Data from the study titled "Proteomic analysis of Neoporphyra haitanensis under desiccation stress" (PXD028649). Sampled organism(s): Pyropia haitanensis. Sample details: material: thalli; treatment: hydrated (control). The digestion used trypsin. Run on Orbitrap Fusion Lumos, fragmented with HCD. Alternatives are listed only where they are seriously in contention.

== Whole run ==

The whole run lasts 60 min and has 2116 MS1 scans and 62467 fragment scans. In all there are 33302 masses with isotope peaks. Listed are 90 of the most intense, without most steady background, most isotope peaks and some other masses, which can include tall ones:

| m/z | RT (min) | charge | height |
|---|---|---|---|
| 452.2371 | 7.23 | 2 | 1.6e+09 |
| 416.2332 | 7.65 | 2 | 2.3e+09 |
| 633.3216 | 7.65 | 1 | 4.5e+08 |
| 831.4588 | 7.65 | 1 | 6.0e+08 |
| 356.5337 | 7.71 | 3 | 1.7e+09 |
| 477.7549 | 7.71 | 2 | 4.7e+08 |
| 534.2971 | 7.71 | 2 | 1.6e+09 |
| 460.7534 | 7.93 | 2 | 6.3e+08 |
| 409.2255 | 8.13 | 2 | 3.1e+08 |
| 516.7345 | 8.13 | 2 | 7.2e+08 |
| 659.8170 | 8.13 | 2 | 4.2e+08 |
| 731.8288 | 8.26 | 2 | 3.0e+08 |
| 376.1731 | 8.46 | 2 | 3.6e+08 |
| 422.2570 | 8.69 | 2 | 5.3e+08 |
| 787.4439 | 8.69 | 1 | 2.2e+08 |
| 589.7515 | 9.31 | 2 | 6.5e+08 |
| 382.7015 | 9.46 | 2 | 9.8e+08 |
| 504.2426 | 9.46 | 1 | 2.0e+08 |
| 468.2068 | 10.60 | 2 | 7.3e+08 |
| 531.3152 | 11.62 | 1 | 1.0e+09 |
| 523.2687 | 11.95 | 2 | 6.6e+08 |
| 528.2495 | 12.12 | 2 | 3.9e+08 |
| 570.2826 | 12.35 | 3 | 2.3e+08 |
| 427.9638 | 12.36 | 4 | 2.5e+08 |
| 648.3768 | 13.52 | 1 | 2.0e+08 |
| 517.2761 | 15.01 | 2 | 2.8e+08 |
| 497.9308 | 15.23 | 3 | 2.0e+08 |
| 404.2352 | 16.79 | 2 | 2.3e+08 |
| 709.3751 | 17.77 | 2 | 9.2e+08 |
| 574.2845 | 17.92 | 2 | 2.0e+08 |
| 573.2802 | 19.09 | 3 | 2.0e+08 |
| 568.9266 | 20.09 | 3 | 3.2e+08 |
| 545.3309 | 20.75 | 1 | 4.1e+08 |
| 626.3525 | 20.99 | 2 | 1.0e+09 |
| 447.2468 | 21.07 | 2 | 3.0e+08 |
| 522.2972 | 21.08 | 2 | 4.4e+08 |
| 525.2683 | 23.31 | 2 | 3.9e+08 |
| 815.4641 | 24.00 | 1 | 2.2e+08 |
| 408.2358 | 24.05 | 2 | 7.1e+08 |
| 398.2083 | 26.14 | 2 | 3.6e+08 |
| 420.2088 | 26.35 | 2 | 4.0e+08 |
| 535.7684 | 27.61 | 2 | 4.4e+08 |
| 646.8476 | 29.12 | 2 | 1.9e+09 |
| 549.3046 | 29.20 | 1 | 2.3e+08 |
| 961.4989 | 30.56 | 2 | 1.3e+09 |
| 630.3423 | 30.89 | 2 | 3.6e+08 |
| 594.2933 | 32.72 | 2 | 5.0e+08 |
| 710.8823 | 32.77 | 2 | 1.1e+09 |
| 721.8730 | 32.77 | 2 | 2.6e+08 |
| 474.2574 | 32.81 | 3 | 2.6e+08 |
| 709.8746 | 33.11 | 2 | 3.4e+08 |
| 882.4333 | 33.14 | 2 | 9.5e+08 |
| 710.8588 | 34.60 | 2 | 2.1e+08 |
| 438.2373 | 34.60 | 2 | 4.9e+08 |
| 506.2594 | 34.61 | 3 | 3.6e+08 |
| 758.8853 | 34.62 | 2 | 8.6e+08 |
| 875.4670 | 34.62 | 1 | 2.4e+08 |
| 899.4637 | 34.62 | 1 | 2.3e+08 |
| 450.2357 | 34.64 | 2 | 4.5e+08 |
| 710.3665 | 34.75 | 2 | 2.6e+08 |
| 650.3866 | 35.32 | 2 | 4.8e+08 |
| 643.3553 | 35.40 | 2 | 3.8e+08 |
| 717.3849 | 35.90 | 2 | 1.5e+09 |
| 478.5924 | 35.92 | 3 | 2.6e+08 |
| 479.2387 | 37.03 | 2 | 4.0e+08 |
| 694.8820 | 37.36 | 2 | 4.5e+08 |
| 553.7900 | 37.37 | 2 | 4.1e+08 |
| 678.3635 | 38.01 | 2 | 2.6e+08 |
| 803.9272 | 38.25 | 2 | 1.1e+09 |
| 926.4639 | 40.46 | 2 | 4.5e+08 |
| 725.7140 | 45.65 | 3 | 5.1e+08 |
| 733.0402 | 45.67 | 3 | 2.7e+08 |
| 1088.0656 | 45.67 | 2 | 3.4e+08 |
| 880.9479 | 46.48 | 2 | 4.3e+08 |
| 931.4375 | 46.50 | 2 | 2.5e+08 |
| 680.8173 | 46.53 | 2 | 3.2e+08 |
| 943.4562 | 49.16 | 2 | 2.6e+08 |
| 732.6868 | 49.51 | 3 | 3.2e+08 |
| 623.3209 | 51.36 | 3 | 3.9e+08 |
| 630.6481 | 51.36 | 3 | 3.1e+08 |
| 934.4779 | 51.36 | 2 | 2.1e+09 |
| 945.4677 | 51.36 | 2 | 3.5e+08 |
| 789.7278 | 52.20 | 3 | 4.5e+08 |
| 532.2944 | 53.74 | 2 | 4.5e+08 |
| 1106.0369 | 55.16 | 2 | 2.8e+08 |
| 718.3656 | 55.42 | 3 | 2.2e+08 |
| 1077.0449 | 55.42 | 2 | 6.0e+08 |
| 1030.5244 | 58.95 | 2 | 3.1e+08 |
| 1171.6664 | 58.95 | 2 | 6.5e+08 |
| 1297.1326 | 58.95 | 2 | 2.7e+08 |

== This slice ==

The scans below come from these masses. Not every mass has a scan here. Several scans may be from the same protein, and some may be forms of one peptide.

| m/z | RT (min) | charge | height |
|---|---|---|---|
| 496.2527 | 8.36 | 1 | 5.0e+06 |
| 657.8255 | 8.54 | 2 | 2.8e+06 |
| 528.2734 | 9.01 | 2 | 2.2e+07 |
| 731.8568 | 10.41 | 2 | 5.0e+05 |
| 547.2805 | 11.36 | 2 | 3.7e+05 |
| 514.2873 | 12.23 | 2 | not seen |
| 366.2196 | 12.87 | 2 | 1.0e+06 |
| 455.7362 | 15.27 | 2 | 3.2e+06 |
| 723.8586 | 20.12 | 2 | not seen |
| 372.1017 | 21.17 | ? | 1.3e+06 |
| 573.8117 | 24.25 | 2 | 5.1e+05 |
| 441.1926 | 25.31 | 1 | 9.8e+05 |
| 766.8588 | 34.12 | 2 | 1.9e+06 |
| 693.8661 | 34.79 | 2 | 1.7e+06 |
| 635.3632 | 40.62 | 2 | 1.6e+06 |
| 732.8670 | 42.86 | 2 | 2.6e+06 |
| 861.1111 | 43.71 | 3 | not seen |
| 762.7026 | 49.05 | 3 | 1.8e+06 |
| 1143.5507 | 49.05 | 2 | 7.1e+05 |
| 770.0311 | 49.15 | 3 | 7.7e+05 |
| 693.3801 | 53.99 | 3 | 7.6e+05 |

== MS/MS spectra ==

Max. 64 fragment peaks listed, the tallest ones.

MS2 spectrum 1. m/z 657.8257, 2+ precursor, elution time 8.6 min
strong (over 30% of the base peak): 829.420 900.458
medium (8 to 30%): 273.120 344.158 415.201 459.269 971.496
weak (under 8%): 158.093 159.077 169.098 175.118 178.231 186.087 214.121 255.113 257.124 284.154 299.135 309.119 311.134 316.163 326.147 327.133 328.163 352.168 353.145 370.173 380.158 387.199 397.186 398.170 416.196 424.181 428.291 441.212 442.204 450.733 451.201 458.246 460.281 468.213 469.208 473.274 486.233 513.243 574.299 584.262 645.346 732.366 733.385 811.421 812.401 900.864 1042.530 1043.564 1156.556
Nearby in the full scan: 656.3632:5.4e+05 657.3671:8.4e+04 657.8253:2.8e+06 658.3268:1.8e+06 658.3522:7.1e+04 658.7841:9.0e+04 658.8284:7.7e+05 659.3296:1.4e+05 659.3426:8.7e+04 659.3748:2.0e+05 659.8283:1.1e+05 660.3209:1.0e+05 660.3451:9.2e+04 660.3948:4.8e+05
Candidate peptides:
1) SAGGAAAPVPRM[Oxidation]DV [weak]
2) SAGGAAAVPPRM[Oxidation]DV [very weak]
The order of two neighbouring residues is in doubt.
Annotated peaks (top candidate): 159.08: b2 | 169.10: internal-AP | 186.09: internal-AGG | 255.11: b4-18 | 257.12: internal-AGGA | 273.12: b4 | 316.16: a5 | 326.15: b5-18 | 344.16: b5 | 387.20: a6 | 397.19: b6-18 | 415.20: b6 | 450.73: y8^2 | 468.21: b7-18 | 486.23: b7 | 732.37: y6 | 811.42: y7-18 | 812.40: y7-17 | 829.42: y7 | 900.46: y8 | 971.50: y9 | 1042.53: y10 | 1156.56: y12

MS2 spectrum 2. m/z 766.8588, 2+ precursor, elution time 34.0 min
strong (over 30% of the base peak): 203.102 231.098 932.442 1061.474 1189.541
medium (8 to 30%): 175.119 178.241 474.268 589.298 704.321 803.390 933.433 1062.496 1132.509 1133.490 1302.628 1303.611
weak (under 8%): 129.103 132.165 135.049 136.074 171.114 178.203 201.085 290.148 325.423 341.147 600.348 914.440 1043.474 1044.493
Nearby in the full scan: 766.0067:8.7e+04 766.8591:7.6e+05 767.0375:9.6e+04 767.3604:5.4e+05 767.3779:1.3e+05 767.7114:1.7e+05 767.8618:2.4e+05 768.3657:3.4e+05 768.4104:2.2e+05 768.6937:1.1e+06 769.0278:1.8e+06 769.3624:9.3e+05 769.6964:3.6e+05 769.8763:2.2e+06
Candidate peptides:
1) TEIGAEEVDDALDR [very strong]
Protein: Uncharacterized protein (I4F81_001363, A0ACC3BMM8, Pyropia yezoensis)
Annotated peaks: 171.11: internal-IG | 175.12: y1 | 201.09: internal-AE | 203.10: a2 | 231.10: b2 | 290.15: y2 | 474.27: y4 | 589.30: y5 | 704.32: y6 | 803.39: y7 | 932.44: y8 | 1043.47: y9-18 | 1061.47: y9 | 1132.51: y10 | 1189.54: y11 | 1302.63: y12

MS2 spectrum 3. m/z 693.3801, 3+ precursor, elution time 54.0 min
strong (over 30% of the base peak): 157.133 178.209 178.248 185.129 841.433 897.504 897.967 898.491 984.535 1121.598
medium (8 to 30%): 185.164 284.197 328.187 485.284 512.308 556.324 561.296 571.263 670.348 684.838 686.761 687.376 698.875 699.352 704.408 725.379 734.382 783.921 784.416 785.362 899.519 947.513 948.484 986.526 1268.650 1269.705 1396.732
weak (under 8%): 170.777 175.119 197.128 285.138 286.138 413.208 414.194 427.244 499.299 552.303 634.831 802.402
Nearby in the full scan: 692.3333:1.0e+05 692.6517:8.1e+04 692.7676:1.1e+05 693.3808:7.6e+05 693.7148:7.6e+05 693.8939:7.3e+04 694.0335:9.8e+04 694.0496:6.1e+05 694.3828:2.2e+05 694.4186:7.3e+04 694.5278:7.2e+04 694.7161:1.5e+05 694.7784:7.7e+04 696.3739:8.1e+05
Candidate peptides:
1) AIVLDVAGAFHSPLMAPAAAR [very strong]
Protein: Uncharacterized protein (I4F81_001388, A0ACC3BLK1, Pyropia yezoensis)
Annotated peaks: 157.13: a2 | 175.12: y1 | 185.13: b2 | 284.20: b3 | 286.14: internal-DVA | 328.19: internal-VLD | 485.28: y5 | 512.31: b5 | 552.30: y11-18^2 | 556.32: y6 | 561.30: y11^2 | 634.83: y12^2 | 670.35: y13^2 | 687.38: precursor-18^3 | 698.88: y14^2 | 725.38: y15-18^2 | 734.38: y15^2 | 783.92: y16^2 | 784.42: y16^2 13C | 841.43: y17^2 | 897.50: y9 | 897.97: y18^2 | 947.51: y19^2 | 984.54: y10 | 1121.60: y11 | 1268.65: y12 | 1396.73: y14

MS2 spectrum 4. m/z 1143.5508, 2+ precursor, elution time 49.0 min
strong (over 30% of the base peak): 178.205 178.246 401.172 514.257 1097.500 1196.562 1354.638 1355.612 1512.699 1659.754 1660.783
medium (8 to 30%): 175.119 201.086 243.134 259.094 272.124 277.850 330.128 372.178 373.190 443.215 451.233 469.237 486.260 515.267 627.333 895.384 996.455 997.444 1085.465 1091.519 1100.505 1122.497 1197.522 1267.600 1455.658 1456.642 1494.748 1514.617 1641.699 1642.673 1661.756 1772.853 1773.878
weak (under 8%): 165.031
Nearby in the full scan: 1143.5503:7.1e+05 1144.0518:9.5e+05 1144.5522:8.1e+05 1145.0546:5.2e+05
Candidate peptides:
1) AAEELIFGTSAVTTGASNDFER [very strong]
Protein: Uncharacterized protein (I4F81_001363, A0ACC3BMM8, Pyropia yezoensis)
Annotated peaks: 175.12: y1 | 243.13: internal-EL | 259.09: internal-EE | 272.12: b3 | 372.18: internal-EEL | 401.17: b4 | 443.22: internal-AEEL | 451.23: y3 | 486.26: a5 | 514.26: b5 | 627.33: b6 | 895.38: y8 | 996.46: y9 | 1097.50: y10 | 1196.56: y11 | 1267.60: y12 | 1354.64: y13 | 1455.66: y14 | 1512.70: y15 | 1659.75: y16 | 1772.85: y17

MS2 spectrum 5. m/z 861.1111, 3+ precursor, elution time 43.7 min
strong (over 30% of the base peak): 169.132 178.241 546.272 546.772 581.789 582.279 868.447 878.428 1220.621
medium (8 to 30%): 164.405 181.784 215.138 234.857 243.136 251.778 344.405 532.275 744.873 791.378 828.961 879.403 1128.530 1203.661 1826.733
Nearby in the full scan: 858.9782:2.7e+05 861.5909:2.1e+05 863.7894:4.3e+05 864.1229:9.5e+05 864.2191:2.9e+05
Candidate peptides:
1) ELVAFHEAGHAVVGALTPGYDEVAK selected as M+1 [strong]
Protein: Uncharacterized protein (I4F81_001363, A0ACC3BMM8, Pyropia yezoensis)
Annotated peaks: 215.14: a2 | 243.14: b2 | 546.27: b10^2 | 546.77: b10^2 13C | 581.79: b11^2 | 878.43: y8 | 1220.62: y12

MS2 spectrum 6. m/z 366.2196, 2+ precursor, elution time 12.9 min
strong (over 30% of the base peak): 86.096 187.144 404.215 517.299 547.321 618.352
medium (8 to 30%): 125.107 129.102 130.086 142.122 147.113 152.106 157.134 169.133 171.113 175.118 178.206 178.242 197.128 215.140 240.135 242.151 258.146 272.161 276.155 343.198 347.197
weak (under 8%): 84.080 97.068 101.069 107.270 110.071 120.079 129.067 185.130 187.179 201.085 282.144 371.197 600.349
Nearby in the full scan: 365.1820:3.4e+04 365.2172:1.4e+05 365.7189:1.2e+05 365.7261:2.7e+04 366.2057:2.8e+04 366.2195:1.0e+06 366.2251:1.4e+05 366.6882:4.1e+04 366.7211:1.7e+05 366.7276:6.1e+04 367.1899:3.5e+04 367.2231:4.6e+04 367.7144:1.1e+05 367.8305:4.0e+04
Candidate peptides:
1) LTIGAEK [very strong]
Protein: Uncharacterized protein (I4F81_001363, A0ACC3BMM8, Pyropia yezoensis)
Annotated peaks: 84.08: immonium K-17 | 86.10: immonium L/I | 129.07: internal-GA | 129.10: y1-18 | 130.09: y1-17 | 147.11: y1 | 171.11: internal-IG | 187.14: a2 | 197.13: b2-18 | 215.14: b2 | 242.15: internal-IGA | 258.15: y2-18 | 272.16: internal-TIG | 276.16: y2 | 343.20: internal-TIGA | 347.20: y3 | 404.22: y4 | 517.30: y5 | 618.35: y6

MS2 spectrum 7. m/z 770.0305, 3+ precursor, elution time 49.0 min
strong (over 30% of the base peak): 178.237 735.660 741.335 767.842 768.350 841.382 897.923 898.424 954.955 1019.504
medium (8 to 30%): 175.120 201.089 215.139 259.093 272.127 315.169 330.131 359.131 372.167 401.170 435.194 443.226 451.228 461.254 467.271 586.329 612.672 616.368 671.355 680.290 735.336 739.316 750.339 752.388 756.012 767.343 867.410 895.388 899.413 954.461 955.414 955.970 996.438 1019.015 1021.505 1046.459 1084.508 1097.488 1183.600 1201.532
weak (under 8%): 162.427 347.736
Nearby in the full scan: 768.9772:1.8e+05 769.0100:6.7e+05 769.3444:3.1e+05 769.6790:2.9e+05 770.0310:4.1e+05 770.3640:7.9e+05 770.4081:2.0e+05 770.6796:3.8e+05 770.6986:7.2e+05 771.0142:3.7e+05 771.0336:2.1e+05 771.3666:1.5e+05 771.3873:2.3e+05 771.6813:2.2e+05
Candidate peptides: unknown

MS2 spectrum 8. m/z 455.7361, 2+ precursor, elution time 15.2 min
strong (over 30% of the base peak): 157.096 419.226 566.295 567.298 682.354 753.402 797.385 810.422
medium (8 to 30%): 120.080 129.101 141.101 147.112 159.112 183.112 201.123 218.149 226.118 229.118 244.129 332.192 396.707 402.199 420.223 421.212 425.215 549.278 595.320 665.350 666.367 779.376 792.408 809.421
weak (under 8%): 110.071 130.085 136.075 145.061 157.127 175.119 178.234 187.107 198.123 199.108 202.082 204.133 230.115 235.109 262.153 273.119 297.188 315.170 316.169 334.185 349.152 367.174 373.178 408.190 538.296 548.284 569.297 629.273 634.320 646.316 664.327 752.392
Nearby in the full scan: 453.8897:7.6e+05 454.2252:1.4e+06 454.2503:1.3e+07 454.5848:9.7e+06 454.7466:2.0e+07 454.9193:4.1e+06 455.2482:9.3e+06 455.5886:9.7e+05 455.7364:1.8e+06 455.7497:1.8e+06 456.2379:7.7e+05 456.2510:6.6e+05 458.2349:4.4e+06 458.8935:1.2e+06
Candidate peptides:
1) LDSGLYSR [very strong]
Protein: Uncharacterized protein (I4F81_001363, A0ACC3BMM8, Pyropia yezoensis)
Annotated peaks: 136.08: immonium Y | 175.12: y1 | 201.12: a2 | 229.12: b2 | 262.15: y2 | 373.18: b4 | 408.19: y3-17 | 425.22: y3 | 538.30: y4 | 595.32: y5 | 682.35: y6 | 779.38: y7-18 | 797.39: y7
Apparently also in the isolation window: VGSVFSNAK (2+, m/z 454.75): 147.11: y1 | 157.10: b2 | 218.15: y2 | 244.13: b3 | 332.19: y3 | 419.23: y4 | 566.30: y5 | 752.39: y7 | 809.42: y8

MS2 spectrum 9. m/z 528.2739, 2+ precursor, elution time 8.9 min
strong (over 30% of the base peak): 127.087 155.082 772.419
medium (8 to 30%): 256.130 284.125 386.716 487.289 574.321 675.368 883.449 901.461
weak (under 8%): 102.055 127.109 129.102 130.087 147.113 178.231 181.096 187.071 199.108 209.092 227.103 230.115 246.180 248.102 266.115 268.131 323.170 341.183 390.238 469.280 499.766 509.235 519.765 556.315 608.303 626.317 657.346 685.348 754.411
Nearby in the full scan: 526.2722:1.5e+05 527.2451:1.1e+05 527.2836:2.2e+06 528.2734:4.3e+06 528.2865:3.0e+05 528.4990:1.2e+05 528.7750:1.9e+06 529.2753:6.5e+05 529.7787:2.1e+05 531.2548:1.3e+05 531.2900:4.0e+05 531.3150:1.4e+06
Candidate peptides: none found

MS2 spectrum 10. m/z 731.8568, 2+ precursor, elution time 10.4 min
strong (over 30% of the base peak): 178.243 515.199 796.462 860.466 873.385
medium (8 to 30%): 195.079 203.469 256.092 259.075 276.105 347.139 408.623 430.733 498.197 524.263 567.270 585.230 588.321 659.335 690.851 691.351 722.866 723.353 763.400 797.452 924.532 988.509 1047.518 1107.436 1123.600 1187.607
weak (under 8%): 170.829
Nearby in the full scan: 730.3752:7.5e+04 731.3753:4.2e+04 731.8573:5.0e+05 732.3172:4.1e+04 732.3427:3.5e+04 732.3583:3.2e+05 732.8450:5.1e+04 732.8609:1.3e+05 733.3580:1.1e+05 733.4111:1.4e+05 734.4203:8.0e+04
Candidate peptides:
1) QM[Oxidation]AQGAPPVSSM[Oxidation]VK [strong]
Protein: Uncharacterized protein (I4F81_001363, A0ACC3BMM8, Pyropia yezoensis)
Annotated peaks: 259.08: b2-17 | 276.11: b2 | 347.14: b3 | 430.73: y8^2 | 515.20: b5-17 | 567.27: y5 | 723.35: precursor-17^2 | 763.40: y7 | 796.46: y8-64 | 860.47: y8 | 988.51: y10 | 1187.61: y12

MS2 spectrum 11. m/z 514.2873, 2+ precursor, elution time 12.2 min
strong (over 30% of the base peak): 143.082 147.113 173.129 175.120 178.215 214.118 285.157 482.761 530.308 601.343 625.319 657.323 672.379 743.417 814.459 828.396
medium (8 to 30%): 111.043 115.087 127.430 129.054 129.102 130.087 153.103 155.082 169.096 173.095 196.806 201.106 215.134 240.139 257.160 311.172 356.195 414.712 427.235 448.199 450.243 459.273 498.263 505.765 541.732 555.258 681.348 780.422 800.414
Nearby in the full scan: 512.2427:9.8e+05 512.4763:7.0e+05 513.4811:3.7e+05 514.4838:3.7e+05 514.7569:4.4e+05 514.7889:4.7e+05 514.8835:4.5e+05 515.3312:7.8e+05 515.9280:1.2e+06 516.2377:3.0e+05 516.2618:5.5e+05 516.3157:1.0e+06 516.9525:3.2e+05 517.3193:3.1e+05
Candidate peptides:
1) AAAAAAAAAARAA [very strong]
Protein: a variant or close relative of Uncharacterized protein (I4F81_001388, A0ACC3BLK1, Pyropia yezoensis)
Annotated peaks: 115.09: a2 | 143.08: b2 | 214.12: b3 | 257.16: a4 | 285.16: b4 | 356.20: b5 | 427.24: b6 | 459.27: y5 | 498.26: b7 | 505.77: precursor-17^2 | 530.31: y6 | 601.34: y7 | 672.38: y8 | 743.42: y9 | 814.46: y10

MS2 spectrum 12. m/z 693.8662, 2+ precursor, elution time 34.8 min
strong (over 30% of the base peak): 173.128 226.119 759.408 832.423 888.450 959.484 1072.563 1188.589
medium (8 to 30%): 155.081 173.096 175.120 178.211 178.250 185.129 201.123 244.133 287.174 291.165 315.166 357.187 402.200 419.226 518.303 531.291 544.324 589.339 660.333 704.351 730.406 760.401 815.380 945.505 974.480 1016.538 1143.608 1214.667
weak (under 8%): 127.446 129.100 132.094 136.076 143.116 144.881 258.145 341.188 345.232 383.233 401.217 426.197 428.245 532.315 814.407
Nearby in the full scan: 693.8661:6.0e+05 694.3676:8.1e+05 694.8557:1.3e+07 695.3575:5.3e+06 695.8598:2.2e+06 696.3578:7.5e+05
Candidate peptides:
1) ATAALAEVEGEVAR [very strong]
Protein: Uncharacterized protein (I4F81_006697, A0ACC3C2W1, Pyropia yezoensis)
Annotated peaks: 155.08: b2-18 | 175.12: y1 | 185.13: internal-AL | 226.12: b3-18 | 244.13: b3 | 287.17: a4 | 315.17: b4 | 428.25: b5 | 531.29: y5 | 660.33: y6 | 759.41: y7 | 888.45: y8 | 959.48: y9 | 1072.56: y10 | 1143.61: y11
Apparently also in the isolation window: SIGDALQDAVQSGK (2+, m/z 694.86): 201.12: b2 | 258.15: b3 | 419.23: y4 | 832.42: y8 | 945.51: y9 | 1016.54: y10 | 1188.59: y12

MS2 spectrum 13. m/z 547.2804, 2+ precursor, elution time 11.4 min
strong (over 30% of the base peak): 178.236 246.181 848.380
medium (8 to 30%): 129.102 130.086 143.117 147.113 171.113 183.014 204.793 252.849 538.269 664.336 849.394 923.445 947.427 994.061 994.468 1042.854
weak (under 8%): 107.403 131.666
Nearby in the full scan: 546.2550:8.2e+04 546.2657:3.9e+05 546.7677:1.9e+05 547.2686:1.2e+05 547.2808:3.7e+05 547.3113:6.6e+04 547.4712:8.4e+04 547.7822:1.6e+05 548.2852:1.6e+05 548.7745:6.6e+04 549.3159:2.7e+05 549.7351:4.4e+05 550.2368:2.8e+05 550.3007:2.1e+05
Candidate peptides:
1) VAVDQPTDVK and a sodium ion in place of a proton (+21.982 Da), position not fixed by the fragments [weak]
Protein: Uncharacterized protein (I4F81_000079, A0ACC3BHV6, Pyropia yezoensis), if the peptide is right
Annotated peaks: 129.10: y1-18 | 130.09: y1-17 | 143.12: a2 | 147.11: y1 | 171.11: b2 | 246.18: y2 | 538.27: precursor-18^2 | 848.38: b8 | 923.45: y8

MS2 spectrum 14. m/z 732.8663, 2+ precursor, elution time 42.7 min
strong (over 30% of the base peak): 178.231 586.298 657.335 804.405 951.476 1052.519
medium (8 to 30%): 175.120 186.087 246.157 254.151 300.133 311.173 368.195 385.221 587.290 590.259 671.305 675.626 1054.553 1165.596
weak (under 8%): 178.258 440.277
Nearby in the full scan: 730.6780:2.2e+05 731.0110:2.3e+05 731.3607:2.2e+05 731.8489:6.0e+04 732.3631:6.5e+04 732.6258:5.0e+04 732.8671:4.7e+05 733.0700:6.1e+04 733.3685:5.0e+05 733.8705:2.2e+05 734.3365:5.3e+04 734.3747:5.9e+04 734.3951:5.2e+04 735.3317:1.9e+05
Candidate peptides:
1) GGAGGLTFFAPNEAR [very strong]
Protein: Uncharacterized protein (I4F81_001363, A0ACC3BMM8, Pyropia yezoensis)
Annotated peaks: 175.12: y1 | 186.09: b3 | 246.16: y2 | 300.13: b5 | 586.30: y5 | 657.34: y6 | 804.41: y7 | 951.48: y8 | 1052.52: y9 | 1165.60: y10

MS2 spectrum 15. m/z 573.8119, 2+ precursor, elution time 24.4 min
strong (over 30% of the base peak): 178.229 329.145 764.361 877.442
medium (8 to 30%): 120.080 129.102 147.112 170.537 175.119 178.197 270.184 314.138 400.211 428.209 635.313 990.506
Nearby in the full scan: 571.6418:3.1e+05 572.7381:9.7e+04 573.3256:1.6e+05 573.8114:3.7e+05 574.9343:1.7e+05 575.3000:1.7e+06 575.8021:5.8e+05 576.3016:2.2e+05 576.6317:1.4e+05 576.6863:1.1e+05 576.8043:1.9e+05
Candidate peptides:
1) GVILEGPPGTGK, carrying a sodium ion in place of a proton (+21.982 Da) at an undetermined site [weak]
Protein: Uncharacterized protein (I4F81_001363, A0ACC3BMM8, Pyropia yezoensis), if the peptide is right
Annotated peaks: 129.10: a2 | 147.11: y1 | 270.18: b3 | 764.36: y8 | 877.44: y9 | 990.51: y10

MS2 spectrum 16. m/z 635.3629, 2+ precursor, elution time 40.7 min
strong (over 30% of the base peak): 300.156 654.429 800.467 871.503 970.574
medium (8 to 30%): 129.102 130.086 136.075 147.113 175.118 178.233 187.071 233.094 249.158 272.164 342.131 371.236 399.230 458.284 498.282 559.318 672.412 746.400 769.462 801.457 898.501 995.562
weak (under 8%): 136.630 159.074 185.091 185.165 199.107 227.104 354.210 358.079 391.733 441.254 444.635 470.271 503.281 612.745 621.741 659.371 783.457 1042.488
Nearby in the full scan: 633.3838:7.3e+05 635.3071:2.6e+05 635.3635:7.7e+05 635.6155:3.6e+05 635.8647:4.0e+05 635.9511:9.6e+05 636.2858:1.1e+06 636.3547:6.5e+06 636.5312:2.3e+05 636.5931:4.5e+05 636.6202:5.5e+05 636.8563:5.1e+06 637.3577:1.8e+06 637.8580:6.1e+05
Candidate peptides:
1) N[Deamidated]ALVAQLTSPVR [very strong]
Protein: Uncharacterized protein (I4F81_001388, A0ACC3BLK1, Pyropia yezoensis)
Annotated peaks: 159.07: a2 | 175.12: y1 | 185.09: internal-SP | 187.07: b2 | 272.16: a3 | 300.16: b3 | 354.21: y3-17 | 371.24: y3 | 391.73: y7-18^2 | 399.23: b4 | 441.25: y4-17 | 559.32: y5 | 672.41: y6 | 800.47: y7 | 871.50: y8 | 970.57: y9

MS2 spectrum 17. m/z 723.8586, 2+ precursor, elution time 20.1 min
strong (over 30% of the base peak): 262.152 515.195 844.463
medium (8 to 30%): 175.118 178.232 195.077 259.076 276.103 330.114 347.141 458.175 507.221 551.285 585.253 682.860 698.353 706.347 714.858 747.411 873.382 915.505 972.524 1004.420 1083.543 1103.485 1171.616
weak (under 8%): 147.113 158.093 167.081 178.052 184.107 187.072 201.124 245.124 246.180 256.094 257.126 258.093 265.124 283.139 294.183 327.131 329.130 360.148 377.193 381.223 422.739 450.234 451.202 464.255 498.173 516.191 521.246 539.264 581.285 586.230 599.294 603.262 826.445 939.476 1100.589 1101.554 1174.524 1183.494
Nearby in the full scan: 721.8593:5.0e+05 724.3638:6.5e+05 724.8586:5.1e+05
Relative to scan 10, the neutral mass is about 16.00 Da lighter. Shared peaks include that scan's b2 and b3. Moved by the same mass, divided by the ion's charge: that scan's y5 to 551.29, y7 to 747.41, y8 to 844.46, y8^2 to 422.74, y10 to 972.52.
Candidate peptides:
1) QM[Oxidation]AQGAPPVSSMVK [very strong]
Protein: Uncharacterized protein (I4F81_001363, A0ACC3BMM8, Pyropia yezoensis)
Annotated peaks: 147.11: y1 | 246.18: y2 | 257.13: internal-AQG | 258.09: b2-18 | 259.08: b2-17 | 276.10: b2 | 294.18: internal-PPV | 329.13: b3-18 | 330.11: b3-17 | 347.14: b3 | 422.74: y8^2 | 458.18: b4-17 | 464.26: y4 | 515.20: b5-17 | 539.26: b6-64 | 551.29: y5 | 585.25: b6-18 | 586.23: b6-17 | 603.26: b6 | 714.86: precursor-18^2 | 747.41: y7 | 826.45: y8-18 | 844.46: y8 | 915.51: y9 | 972.52: y10 | 1083.54: y11-17 | 1100.59: y11 | 1171.62: y12

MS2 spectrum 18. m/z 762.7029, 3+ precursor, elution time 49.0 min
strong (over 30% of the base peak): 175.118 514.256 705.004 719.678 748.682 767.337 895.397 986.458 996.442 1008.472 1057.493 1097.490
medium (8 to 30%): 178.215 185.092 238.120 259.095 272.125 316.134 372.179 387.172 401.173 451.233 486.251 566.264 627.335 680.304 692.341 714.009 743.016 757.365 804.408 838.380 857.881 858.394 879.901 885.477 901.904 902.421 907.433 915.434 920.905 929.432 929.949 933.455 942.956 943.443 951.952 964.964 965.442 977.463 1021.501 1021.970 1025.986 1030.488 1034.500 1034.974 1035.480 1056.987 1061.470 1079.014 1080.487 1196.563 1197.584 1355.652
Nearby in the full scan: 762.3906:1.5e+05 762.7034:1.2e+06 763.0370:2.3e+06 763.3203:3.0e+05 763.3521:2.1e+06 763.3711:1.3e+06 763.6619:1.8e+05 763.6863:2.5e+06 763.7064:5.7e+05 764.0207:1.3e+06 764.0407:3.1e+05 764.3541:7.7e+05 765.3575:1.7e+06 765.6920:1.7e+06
The same neutral mass as scan 4, in a different charge state and at about the same time. Shared peaks include that scan's b5, b6, y1, y3, y8, y9, y10 and y11.
Candidate peptides:
1) AAEELIFGTSAVTTGASNDFER [very strong]
Protein: Uncharacterized protein (I4F81_001363, A0ACC3BMM8, Pyropia yezoensis)
Annotated peaks: 175.12: y1 | 272.13: b3 | 372.18: internal-EEL | 401.17: b4 | 451.23: y3 | 514.26: b5 | 566.26: y4 | 627.34: b6 | 680.30: y5 | 767.34: y6 | 838.38: y7 | 895.40: y8 | 996.44: y9 | 1080.49: y10-17 | 1097.49: y10 | 1196.56: y11

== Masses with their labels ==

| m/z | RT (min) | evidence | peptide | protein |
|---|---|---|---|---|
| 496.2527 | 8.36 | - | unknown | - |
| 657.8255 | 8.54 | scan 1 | SAGGAAAPVPRM[Oxidation]DV (only a guess) | - |
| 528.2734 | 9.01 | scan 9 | unknown | - |
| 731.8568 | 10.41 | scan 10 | QM[Oxidation]AQGAPPVSSM[Oxidation]VK | Uncharacterized protein (A0ACC3BMM8) |
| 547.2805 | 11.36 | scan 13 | VAVDQPTDVK plus a sodium ion in place of a proton (+21.982 Da), site not determined (only a guess) | Uncharacterized protein (A0ACC3BHV6), if the peptide is right |
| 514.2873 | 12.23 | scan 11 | AAAAAAAAAARAA | a variant or close relative of Uncharacterized protein (A0ACC3BLK1) |
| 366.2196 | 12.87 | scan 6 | LTIGAEK | Uncharacterized protein (A0ACC3BMM8) |
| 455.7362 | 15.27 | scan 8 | LDSGLYSR | Uncharacterized protein (A0ACC3BMM8) |
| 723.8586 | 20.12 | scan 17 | QM[Oxidation]AQGAPPVSSMVK | Uncharacterized protein (A0ACC3BMM8) |
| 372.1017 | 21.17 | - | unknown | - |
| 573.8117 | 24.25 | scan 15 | GVILEGPPGTGK plus a sodium ion in place of a proton (+21.982 Da), site not determined (only a guess) | Uncharacterized protein (A0ACC3BMM8), if the peptide is right |
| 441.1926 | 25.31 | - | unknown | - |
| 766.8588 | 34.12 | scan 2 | TEIGAEEVDDALDR | Uncharacterized protein (A0ACC3BMM8) |
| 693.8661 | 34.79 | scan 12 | ATAALAEVEGEVAR | Uncharacterized protein (A0ACC3C2W1) |
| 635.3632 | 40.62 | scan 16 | N[Deamidated]ALVAQLTSPVR | Uncharacterized protein (A0ACC3BLK1) |
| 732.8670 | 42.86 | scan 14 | GGAGGLTFFAPNEAR | Uncharacterized protein (A0ACC3BMM8) |
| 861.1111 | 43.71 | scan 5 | ELVAFHEAGHAVVGALTPGYDEVAK selected as M+1 | Uncharacterized protein (A0ACC3BMM8) |
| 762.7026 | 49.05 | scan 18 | AAEELIFGTSAVTTGASNDFER | Uncharacterized protein (A0ACC3BMM8) |
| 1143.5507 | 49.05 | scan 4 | AAEELIFGTSAVTTGASNDFER | Uncharacterized protein (A0ACC3BMM8) |
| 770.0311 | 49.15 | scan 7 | unknown | - |
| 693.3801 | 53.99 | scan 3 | AIVLDVAGAFHSPLMAPAAAR | Uncharacterized protein (A0ACC3BLK1) |

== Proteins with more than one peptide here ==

- Scans 2, 4, 5, 6, 8, 10, 14, 17 and 18: 7 peptides of Uncharacterized protein (I4F81_001363, A0ACC3BMM8, Pyropia yezoensis). These scans cover residues 536-556, 567-591, 598-620, 635-656 and 692-705 of its 771 residues. Scan 15 may belong here too.
- Scans 3, 11 and 16: 3 peptides of Uncharacterized protein (I4F81_001388, A0ACC3BLK1, Pyropia yezoensis) or of its close relatives.